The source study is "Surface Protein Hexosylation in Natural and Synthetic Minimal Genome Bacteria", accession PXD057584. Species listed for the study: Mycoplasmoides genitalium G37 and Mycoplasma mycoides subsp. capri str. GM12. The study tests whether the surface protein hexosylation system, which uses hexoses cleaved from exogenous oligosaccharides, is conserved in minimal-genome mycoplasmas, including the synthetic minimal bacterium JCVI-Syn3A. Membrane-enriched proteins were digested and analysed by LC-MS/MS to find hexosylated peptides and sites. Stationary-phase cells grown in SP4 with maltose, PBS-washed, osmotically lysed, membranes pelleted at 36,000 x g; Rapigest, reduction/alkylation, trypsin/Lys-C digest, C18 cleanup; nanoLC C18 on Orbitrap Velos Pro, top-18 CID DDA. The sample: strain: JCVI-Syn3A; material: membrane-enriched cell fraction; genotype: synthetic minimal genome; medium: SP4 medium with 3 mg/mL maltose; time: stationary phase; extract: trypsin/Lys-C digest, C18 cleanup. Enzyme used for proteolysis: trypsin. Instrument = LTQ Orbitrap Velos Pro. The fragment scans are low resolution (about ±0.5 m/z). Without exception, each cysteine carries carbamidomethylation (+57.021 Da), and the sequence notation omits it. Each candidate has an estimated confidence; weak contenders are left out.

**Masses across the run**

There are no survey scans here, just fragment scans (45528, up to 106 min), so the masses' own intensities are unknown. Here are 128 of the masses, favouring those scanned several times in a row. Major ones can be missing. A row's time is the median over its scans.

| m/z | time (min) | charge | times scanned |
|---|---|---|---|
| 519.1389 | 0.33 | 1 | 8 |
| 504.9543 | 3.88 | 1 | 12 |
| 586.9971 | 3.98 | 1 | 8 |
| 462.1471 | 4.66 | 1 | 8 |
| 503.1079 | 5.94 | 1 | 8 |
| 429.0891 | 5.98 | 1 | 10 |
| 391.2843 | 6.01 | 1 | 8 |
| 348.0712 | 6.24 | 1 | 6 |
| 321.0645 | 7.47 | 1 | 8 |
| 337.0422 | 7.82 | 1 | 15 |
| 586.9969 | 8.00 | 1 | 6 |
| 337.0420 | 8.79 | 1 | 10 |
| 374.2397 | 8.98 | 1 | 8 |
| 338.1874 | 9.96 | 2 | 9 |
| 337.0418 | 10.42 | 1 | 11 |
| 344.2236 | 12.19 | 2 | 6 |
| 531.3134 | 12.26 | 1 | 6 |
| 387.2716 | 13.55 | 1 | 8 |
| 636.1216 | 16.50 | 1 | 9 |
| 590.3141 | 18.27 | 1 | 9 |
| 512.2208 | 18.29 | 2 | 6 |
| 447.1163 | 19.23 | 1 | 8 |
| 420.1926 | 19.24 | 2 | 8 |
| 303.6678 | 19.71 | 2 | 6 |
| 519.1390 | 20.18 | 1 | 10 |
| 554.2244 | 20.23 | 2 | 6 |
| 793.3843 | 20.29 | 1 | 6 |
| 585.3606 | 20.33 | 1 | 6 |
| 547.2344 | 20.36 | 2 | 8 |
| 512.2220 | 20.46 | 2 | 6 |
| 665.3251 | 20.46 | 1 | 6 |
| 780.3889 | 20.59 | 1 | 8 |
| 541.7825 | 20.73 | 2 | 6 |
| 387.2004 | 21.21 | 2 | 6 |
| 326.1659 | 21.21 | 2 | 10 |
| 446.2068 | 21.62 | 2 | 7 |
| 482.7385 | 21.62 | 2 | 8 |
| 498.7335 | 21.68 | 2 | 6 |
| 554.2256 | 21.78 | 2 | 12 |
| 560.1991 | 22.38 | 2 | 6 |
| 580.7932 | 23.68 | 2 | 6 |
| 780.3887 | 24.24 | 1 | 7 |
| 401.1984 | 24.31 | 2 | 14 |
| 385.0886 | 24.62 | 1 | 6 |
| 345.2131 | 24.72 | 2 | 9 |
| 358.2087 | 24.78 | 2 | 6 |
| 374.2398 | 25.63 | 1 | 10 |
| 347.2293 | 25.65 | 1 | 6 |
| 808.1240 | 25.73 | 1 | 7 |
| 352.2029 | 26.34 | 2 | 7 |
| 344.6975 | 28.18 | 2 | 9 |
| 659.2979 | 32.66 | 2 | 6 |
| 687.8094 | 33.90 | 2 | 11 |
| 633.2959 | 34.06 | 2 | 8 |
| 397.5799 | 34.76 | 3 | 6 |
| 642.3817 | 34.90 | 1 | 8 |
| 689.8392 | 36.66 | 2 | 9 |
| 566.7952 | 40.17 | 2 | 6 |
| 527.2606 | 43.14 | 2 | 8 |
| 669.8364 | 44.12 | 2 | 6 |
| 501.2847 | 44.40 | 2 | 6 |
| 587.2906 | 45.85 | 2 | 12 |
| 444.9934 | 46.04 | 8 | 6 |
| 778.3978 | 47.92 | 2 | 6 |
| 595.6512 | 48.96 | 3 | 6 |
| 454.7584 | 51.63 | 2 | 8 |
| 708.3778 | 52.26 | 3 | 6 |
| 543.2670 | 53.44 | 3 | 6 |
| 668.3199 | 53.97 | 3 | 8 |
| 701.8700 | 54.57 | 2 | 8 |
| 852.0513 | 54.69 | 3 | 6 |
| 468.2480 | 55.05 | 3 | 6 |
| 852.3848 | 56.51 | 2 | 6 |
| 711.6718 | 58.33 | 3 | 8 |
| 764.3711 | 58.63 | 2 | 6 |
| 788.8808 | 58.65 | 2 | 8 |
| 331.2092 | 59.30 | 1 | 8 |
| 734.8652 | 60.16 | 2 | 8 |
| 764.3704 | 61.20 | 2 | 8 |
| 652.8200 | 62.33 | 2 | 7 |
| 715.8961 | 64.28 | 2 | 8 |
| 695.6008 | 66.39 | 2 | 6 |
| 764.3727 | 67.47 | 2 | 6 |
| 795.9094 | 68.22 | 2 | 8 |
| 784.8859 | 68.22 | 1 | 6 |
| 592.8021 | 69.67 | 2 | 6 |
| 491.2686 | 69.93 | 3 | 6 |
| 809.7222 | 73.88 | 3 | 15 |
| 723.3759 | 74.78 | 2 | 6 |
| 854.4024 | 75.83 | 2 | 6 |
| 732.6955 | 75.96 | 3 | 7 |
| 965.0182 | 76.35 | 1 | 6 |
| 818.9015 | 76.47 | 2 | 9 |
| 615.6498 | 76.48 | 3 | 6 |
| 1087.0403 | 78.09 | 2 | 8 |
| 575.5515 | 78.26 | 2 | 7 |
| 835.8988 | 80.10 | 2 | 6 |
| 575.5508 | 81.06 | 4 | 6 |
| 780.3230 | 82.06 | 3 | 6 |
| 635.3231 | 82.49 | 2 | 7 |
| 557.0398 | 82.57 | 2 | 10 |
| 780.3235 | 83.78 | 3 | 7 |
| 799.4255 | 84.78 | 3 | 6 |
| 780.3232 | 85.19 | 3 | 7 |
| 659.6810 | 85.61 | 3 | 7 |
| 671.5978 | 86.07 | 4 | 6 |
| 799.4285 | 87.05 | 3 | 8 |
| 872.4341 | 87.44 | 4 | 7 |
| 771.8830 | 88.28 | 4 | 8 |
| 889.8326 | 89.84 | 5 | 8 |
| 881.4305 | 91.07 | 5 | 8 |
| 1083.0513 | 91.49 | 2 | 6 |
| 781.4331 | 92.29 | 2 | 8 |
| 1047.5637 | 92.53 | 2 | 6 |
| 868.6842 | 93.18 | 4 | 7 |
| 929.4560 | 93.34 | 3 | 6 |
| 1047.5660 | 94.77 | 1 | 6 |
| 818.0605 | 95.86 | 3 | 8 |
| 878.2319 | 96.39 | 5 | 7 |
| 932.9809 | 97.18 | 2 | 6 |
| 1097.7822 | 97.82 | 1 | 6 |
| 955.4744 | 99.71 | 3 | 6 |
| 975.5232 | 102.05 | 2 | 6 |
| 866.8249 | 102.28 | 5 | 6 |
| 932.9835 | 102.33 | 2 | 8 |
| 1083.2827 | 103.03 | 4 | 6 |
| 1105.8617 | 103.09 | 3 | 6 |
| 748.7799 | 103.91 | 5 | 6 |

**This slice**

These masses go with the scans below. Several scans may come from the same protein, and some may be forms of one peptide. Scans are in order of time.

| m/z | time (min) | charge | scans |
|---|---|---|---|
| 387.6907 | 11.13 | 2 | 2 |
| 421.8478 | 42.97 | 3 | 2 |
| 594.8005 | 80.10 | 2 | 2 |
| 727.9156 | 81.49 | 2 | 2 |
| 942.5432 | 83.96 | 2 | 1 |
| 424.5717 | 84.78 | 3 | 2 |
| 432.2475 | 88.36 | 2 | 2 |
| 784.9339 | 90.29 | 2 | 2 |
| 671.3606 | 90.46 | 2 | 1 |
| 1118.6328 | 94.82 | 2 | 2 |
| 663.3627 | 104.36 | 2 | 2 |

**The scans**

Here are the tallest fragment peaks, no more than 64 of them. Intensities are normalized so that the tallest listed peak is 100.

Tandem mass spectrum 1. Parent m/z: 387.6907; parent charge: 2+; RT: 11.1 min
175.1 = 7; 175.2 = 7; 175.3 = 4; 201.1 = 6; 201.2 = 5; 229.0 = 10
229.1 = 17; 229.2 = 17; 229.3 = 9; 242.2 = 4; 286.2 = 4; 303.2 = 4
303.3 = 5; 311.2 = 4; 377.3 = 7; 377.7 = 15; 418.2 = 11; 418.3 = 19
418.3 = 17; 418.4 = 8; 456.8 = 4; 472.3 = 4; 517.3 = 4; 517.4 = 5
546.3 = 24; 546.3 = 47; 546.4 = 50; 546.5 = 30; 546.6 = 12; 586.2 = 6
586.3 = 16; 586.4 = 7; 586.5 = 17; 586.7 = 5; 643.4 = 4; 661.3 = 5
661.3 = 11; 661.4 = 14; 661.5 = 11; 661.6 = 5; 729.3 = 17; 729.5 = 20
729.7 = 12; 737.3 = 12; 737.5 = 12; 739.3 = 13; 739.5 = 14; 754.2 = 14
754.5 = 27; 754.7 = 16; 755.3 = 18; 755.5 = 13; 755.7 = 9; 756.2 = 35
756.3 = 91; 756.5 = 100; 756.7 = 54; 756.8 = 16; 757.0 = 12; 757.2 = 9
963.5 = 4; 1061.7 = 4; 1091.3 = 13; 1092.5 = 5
Peptide: IDGADAGR
Certainty: more likely than not, 80%
Assignments: 175.2 [y1], 201.2 [a2], 229.1 [b2], 303.3 [y3], 418.3 [y4], 546.4 [y6], 643.4 [y7-H2O], 661.4 [y7]

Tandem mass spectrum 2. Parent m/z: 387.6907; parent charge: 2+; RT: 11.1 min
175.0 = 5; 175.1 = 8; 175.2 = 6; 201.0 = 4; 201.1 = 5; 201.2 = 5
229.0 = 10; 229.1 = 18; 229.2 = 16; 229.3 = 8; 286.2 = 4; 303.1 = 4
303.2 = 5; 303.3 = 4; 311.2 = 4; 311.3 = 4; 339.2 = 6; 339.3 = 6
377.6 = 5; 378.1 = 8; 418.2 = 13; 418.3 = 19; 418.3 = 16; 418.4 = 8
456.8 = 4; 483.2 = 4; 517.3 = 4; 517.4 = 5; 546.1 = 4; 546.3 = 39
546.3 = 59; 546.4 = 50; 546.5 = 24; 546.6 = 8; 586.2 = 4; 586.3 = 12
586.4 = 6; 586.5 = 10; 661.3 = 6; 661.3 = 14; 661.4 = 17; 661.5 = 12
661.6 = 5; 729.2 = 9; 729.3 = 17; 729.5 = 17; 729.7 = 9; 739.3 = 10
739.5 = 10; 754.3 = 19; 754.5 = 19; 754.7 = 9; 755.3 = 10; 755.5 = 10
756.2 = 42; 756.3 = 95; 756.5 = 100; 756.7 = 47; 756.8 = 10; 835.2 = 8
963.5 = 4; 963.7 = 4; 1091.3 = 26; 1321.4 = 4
Peptide: IDGADAGR
Certainty: highly likely, 85%
Assignments: 175.1 [y1], 201.1 [a2], 229.1 [b2], 303.2 [y3], 339.3 [b4-H2O], 418.3 [y4], 546.3 [y6], 661.4 [y7]

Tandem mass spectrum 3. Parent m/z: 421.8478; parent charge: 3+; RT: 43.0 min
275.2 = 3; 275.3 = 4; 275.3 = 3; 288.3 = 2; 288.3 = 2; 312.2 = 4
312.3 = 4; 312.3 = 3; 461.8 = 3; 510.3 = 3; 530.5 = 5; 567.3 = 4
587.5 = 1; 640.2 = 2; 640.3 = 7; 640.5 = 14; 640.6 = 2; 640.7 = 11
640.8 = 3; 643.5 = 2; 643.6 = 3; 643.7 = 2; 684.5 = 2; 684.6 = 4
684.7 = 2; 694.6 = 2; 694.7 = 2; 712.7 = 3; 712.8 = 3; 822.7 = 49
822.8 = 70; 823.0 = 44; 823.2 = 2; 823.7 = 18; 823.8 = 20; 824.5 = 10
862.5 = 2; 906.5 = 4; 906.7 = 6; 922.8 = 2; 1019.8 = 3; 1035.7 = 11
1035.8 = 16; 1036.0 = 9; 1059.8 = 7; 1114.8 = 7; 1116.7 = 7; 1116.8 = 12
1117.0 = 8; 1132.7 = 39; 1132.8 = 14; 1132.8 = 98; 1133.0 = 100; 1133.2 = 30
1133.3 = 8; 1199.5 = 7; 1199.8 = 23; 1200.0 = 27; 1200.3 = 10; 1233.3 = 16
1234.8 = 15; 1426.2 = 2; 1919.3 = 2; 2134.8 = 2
Peptide: MPLSM[Oxidation]TCDHR
Certainty: less likely, 15%
Alternative assignments: M[Oxidation]PLSMTCDHR [less likely, 10%]
Assignments (top candidate): 312.3 [y2], 461.8 [y7++], 587.5 [y4], 1035.8 [y8], 1132.8 [y9]

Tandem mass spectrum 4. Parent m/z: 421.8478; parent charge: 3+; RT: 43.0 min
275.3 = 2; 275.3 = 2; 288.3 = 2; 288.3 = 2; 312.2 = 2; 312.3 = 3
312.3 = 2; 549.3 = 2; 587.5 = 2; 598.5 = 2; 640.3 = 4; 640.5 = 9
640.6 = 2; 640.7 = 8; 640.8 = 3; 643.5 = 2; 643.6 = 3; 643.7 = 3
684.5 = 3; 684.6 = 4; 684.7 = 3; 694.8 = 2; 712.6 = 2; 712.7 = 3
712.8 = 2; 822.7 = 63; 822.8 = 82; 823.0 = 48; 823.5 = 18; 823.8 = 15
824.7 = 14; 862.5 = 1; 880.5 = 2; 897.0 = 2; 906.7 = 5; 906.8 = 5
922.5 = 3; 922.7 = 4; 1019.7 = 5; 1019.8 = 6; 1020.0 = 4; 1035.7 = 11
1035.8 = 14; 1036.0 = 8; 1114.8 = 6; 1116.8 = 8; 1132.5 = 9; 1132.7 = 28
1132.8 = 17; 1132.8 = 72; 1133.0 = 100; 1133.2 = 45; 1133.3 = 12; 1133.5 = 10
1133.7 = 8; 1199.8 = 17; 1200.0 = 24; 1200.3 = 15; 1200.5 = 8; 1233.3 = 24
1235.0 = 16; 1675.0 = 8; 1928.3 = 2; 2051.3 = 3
Peptide: MPLSM[Oxidation]TCDHR
Certainty: less likely, 35%
Alternative assignments: M[Oxidation]PLSMTCDHR [less likely, 5%]
Assignments (top candidate): 312.3 [y2], 587.5 [y4], 922.7 [y7], 1035.8 [y8], 1132.8 [y9]

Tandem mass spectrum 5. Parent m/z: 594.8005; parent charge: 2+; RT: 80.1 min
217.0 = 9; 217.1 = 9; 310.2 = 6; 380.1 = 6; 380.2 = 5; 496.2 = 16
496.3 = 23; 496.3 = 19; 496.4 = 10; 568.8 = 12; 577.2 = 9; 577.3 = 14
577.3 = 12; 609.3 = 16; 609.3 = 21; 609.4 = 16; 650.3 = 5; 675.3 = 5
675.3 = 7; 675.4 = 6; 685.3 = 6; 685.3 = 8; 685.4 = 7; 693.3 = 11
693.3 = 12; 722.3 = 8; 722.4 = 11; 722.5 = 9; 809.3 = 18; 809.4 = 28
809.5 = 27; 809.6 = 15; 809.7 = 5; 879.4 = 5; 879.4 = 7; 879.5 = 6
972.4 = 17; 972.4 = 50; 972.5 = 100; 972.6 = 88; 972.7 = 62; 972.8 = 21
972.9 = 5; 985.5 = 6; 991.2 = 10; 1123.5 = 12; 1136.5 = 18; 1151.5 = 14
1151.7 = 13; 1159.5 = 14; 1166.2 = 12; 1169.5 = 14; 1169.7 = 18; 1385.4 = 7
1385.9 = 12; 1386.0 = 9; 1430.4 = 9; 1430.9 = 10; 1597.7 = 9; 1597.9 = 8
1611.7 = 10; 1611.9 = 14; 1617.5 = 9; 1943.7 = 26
Peptide: unidentified

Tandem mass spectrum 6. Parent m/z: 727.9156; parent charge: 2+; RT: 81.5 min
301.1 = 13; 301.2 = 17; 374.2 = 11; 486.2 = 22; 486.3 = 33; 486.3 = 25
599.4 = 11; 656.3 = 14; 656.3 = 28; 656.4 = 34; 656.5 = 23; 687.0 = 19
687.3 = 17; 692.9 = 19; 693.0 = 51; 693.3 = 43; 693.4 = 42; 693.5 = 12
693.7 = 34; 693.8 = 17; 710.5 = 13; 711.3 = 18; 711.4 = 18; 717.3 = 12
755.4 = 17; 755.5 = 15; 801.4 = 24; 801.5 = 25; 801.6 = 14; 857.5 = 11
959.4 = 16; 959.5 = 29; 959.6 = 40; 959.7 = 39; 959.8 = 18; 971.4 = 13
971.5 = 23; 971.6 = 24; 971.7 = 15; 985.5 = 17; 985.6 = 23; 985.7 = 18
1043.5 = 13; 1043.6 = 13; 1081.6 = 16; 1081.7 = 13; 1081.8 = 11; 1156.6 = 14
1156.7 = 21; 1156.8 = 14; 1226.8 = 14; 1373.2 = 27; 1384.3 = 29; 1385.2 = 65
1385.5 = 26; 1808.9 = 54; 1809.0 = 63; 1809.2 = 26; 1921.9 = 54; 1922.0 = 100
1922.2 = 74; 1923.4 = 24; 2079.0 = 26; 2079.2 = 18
Peptide: IDQIQQELINLK
Certainty: less likely, 25%
Assignments: 374.2 [y3], 711.3 [y6-H2O], 857.5 [y7], 985.6 [y8], 1081.6 [b9], 1226.8 [y10]

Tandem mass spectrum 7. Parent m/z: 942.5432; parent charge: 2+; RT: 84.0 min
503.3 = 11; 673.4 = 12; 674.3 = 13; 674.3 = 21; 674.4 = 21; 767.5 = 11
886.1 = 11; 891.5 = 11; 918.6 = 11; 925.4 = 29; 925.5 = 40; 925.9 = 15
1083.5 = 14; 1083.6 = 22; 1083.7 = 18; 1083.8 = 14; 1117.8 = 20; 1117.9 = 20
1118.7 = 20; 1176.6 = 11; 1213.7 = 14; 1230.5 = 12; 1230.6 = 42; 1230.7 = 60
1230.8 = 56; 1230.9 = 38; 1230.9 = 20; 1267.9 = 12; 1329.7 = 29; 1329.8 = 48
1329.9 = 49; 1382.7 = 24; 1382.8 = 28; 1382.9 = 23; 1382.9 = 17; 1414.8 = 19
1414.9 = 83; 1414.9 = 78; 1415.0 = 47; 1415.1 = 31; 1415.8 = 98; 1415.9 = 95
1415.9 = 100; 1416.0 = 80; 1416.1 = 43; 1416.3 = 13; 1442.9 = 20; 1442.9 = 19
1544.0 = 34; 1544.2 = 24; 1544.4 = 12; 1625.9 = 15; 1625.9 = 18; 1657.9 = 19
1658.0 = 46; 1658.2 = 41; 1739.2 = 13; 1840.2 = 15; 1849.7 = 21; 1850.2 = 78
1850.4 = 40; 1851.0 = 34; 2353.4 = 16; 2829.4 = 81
Peptide: NINKPTVSLITQTLVDK
Certainty: about even, 60%
Assignments: 767.5 [b7], 1117.9 [y10], 1382.9 [a13], 1414.9 [y13]

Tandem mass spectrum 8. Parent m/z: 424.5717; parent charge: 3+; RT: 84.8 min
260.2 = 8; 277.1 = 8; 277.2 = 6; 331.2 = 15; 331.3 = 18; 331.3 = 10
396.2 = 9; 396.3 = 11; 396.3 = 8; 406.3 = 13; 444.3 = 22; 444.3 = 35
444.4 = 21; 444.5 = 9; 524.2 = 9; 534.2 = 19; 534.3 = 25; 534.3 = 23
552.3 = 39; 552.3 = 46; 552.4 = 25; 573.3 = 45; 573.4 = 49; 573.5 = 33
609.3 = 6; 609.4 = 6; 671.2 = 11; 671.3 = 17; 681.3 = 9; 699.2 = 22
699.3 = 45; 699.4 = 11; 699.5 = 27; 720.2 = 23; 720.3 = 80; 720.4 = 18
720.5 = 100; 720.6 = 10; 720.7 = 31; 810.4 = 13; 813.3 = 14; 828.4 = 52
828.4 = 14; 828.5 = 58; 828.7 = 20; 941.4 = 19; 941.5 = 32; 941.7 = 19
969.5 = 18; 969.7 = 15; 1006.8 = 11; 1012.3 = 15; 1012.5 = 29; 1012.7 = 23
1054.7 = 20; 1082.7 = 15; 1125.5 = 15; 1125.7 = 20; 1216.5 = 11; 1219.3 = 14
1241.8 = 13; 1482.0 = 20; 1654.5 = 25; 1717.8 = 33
Peptide: DHLSVFEIAIK
Certainty: almost certain, 99%
Assignments: 260.2 [y2], 277.1 [b5++], 331.3 [y3], 444.3 [y4], 534.3 [b5-H2O], 552.3 [b5], 573.4 [y5], 681.3 [b6-H2O], 699.3 [b6], 720.5 [y6], 810.4 [b7-H2O], 828.5 [b7], 941.5 [b8], 1012.5 [b9], 1125.7 [b10]

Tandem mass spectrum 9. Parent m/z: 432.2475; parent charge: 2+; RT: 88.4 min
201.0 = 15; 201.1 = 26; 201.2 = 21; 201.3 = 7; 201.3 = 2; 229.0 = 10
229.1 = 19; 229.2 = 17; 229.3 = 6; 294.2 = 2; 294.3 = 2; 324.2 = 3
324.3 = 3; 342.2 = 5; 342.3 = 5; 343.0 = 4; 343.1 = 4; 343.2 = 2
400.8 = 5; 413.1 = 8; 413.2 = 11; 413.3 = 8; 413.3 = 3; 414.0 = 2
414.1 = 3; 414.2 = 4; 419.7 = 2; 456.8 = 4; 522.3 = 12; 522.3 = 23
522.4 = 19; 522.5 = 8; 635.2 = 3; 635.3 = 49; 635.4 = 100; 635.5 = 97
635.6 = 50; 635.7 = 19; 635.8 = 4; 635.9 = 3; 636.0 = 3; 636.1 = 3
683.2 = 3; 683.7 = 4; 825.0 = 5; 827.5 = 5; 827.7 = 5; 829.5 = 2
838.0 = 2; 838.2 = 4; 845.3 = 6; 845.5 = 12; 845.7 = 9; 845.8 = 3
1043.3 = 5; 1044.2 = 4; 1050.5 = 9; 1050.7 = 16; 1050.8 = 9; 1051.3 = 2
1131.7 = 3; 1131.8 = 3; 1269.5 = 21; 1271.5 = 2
Peptide: [Acetyl]-SVIDIFK
Certainty: highly likely, 90%
Assignments: 201.1 [a2], 229.1 [b2], 294.3 [y2], 324.3 [b3-H2O], 342.3 [b3], 522.3 [y4], 635.4 [y5]

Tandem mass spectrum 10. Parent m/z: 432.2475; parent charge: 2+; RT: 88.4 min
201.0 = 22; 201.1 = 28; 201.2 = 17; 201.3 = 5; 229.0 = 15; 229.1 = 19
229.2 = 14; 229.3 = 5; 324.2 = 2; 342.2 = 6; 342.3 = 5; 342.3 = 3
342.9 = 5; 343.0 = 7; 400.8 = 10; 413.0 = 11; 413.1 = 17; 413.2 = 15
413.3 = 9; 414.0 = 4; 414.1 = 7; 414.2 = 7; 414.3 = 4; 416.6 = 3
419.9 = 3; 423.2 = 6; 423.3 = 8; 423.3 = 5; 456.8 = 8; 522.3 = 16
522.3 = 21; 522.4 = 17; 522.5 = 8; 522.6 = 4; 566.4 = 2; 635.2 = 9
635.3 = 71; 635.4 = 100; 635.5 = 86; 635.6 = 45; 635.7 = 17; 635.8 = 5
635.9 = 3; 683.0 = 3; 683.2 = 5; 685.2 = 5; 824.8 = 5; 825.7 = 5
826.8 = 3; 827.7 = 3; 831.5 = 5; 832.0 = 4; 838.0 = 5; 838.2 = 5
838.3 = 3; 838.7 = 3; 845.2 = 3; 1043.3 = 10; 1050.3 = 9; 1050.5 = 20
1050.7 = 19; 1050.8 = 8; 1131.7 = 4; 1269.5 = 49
The same precursor as scan 9 and at about the same time. Shared peaks include scan 9's b2, b3, y4 and y5.
Peptide: [Acetyl]-SVIDIFK
Certainty: more likely than not, 80%
Assignments: 201.1 [a2], 229.1 [b2], 324.2 [b3-H2O], 342.2 [b3], 423.3 [prec-H2O++], 522.3 [y4], 635.4 [y5]

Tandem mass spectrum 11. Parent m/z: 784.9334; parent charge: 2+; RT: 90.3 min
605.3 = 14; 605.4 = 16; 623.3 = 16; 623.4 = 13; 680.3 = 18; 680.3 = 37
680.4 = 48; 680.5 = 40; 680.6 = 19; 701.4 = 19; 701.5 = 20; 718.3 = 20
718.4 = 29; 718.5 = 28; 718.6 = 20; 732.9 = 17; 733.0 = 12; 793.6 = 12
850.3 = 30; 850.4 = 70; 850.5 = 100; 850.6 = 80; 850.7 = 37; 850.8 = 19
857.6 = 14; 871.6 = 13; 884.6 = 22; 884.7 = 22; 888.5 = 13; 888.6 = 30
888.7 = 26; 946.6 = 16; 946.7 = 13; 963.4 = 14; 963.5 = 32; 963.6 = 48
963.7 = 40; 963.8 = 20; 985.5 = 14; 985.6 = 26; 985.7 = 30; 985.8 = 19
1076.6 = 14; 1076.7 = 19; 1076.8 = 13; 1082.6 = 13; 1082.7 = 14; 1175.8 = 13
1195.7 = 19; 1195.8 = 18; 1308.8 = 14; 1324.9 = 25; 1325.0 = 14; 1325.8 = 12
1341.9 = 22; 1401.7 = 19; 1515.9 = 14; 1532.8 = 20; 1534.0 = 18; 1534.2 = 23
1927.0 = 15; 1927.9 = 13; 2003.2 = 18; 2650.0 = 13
Peptide: LTNYLIGLGFNNTK picked at isotope +1
Certainty: more likely than not, 80%
Assignments: 605.4 [b5], 623.3 [y5], 680.4 [y6], 701.5 [b6-NH3], 718.4 [b6], 793.6 [y7], 850.5 [y8], 871.6 [b8-NH3], 888.6 [b8], 946.6 [y9-NH3], 963.6 [y9], 1076.7 [y10]

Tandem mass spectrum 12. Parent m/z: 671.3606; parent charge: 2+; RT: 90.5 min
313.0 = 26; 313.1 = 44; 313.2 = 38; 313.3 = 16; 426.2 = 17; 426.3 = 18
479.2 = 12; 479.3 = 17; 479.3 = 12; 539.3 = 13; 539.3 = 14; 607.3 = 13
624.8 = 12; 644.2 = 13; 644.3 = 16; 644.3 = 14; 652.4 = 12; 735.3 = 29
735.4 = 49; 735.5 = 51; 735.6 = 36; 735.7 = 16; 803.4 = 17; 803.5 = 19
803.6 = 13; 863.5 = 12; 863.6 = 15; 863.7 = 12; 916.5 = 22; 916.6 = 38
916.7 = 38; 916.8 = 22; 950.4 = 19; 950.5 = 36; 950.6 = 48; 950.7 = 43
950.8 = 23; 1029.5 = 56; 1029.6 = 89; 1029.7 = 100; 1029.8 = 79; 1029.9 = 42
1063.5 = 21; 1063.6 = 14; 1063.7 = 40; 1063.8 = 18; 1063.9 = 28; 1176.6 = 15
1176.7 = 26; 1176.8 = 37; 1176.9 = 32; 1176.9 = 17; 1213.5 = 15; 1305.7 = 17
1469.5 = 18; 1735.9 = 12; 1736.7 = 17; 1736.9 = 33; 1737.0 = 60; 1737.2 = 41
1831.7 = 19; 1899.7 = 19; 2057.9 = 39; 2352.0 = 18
Peptide: DYLSKPVLLFM[Oxidation]
Certainty: almost certain, 99%
Assignments: 313.1 [y2], 426.3 [y3], 479.3 [b4], 539.3 [y4], 607.3 [b5], 735.5 [y6], 803.5 [b7], 863.6 [y7], 916.6 [b8], 950.6 [y8], 1029.7 [b9], 1063.7 [y9], 1176.8 [b10]

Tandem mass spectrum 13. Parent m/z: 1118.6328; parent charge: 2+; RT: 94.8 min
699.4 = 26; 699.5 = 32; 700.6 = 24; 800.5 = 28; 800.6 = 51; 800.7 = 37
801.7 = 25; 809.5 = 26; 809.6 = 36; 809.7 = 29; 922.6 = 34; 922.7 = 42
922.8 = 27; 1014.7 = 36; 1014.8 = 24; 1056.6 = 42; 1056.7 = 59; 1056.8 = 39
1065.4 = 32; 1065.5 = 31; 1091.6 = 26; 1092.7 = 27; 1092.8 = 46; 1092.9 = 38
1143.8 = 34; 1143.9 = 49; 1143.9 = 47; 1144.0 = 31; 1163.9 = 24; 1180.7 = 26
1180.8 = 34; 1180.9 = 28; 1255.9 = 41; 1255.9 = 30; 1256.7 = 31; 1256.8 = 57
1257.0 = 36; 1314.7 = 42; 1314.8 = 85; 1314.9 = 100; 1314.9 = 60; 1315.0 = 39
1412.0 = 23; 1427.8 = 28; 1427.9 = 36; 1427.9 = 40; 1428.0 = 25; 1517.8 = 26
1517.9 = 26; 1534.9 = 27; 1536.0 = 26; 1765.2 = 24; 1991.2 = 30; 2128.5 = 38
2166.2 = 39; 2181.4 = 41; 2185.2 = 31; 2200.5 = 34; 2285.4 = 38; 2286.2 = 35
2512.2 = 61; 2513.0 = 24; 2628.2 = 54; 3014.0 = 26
Peptide: IVIAIGGNALGNSPTEQLEIVK
Certainty: about even, 60%
Assignments: 809.6 [b9], 922.7 [b10], 1056.7 [y9], 1143.9 [y10], 1163.9 [b13-NH3], 1180.8 [b13], 1314.9 [y12], 1427.9 [y13], 1991.2 [b20]

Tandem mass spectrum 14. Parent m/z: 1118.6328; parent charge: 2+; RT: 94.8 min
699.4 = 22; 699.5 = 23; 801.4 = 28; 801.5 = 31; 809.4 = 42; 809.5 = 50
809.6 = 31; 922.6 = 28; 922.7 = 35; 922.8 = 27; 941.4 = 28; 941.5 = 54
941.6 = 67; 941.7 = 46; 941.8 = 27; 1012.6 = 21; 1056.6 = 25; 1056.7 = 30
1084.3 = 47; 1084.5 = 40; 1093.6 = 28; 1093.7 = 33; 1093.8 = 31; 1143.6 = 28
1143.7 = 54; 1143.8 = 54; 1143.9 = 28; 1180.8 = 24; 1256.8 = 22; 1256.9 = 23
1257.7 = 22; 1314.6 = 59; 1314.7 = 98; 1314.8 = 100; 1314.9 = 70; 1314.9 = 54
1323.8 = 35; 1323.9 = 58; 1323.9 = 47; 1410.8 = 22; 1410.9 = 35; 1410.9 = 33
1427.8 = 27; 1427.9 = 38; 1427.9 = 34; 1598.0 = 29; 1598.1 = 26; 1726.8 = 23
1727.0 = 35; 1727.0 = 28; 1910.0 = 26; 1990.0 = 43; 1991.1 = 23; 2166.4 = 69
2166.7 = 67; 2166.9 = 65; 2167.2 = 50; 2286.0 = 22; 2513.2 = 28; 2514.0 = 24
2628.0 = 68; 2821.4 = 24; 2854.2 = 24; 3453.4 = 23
Peptide: IVIAIGGNALGNSPTEQLEIVK
Certainty: highly likely, 90%
Assignments: 809.5 [b9], 922.7 [b10], 941.6 [y8-H2O], 1012.6 [y20++], 1056.7 [y9], 1093.7 [b12], 1143.7 [y10], 1180.8 [b13], 1314.8 [y12], 1410.8 [y13-NH3], 1427.9 [y13], 1727.0 [y17]

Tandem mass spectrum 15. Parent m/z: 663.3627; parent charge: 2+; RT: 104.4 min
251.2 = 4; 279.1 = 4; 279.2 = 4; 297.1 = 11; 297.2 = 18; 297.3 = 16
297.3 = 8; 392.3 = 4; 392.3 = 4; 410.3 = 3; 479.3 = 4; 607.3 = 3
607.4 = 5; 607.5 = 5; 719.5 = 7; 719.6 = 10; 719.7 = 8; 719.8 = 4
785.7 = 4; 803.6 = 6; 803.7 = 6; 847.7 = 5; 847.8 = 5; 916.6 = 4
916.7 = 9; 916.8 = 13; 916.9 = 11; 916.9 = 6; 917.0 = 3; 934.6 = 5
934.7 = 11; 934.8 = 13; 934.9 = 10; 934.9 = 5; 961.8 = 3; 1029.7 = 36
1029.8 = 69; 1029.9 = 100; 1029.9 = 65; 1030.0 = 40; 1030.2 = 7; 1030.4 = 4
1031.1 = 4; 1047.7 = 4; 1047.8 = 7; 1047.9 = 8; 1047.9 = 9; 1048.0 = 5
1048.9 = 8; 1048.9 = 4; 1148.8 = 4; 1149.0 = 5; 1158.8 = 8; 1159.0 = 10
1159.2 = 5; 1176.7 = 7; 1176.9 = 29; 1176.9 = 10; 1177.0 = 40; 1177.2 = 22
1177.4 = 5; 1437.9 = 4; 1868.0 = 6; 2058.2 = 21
Against scan 12, this peptide measures about 16.00 Da lighter. The peaks in common include scan 12's b4, b5, b7, b8, b9 and b10. Moved by the same mass: that scan's y2 to 297.2, y3 to 410.3, y6 to 719.6, y7 to 847.8, y8 to 934.8.
Peptide: DYLSKPVLLFM
Certainty: highly likely, 90%
Assignments: 251.2 [a2], 279.2 [b2], 297.2 [y2], 392.3 [b3], 410.3 [y3], 479.3 [b4], 607.4 [b5], 719.6 [y6], 785.7 [b7-H2O], 803.7 [b7], 847.8 [y7], 916.8 [b8], 934.8 [y8], 1029.9 [b9], 1047.9 [y9], 1149.0 [a10], 1159.0 [b10-H2O], 1177.0 [b10]

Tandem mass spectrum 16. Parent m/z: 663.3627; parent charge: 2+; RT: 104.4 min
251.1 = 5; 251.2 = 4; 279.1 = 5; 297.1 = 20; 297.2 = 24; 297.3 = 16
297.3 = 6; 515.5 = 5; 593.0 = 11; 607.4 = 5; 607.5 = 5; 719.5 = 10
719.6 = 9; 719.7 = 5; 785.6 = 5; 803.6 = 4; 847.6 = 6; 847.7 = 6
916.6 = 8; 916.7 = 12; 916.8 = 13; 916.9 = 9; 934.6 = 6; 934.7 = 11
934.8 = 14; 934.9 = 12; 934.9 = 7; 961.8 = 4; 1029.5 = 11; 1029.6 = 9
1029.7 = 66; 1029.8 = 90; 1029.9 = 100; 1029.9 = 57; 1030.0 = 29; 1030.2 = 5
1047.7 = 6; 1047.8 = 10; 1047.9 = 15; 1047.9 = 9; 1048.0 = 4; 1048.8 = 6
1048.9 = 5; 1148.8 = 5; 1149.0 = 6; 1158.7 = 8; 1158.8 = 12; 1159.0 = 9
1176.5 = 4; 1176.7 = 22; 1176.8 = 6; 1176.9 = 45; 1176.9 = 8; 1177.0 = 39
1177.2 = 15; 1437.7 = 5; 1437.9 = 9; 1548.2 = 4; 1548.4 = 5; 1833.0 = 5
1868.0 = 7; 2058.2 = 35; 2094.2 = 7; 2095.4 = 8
Same precursor as scan 15 and at about the same time. Recurring here: that scan's b8, b9, b10, y2, y6, y7, y8 and y9.
Peptide: DYLSKPVLLFM
Certainty: highly likely, 90%
Assignments: 251.1 [a2], 297.2 [y2], 607.5 [b5], 719.5 [y6], 785.6 [b7-H2O], 803.6 [b7], 847.7 [y7], 916.8 [b8], 934.8 [y8], 1029.9 [b9], 1047.9 [y9], 1148.8 [a10], 1158.8 [b10-H2O], 1176.9 [b10]

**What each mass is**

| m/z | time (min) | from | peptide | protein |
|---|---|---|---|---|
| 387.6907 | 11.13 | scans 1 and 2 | IDGADAGR | pdhC |
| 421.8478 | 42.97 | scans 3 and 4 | MPLSM[Oxidation]TCDHR (only a guess) | pdhC, if the peptide is right |
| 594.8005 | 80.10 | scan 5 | unassigned | - |
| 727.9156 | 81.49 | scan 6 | IDQIQQELINLK (only a guess) | phosphoenolpyruvate--glycerone phosphotransferase (A0AAE2EJ79), if the peptide is right |
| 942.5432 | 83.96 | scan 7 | NINKPTVSLITQTLVDK (uncertain) | Carbamate kinase (A0AAE2EJA2), if the peptide is right |
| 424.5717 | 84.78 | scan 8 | DHLSVFEIAIK | pdhC |
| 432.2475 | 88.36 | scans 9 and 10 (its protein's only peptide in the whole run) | [Acetyl]-SVIDIFK | pta (rests on one peptide) |
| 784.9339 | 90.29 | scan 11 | LTNYLIGLGFNNTK picked at isotope +1 (uncertain) | pheT, if the peptide is right |
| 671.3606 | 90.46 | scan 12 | DYLSKPVLLFM[Oxidation] | pdhC |
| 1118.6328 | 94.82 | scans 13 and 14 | IVIAIGGNALGNSPTEQLEIVK | Carbamate kinase (A0AAE2EJA2) |
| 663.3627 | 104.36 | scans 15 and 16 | DYLSKPVLLFM | pdhC |

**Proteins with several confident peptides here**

- Scans 2, 8, 12, 15 and 16: 3 peptides of Dihydrolipoamide acetyltransferase component of pyruvate dehydrogenase complex (pdhC, A0AAE2JT52, Mycoplasma mycoides). These scans cover residues 313-323, 404-411 and 418-428 of its 428 residues. Scans 1, 3 and 4 may belong here too.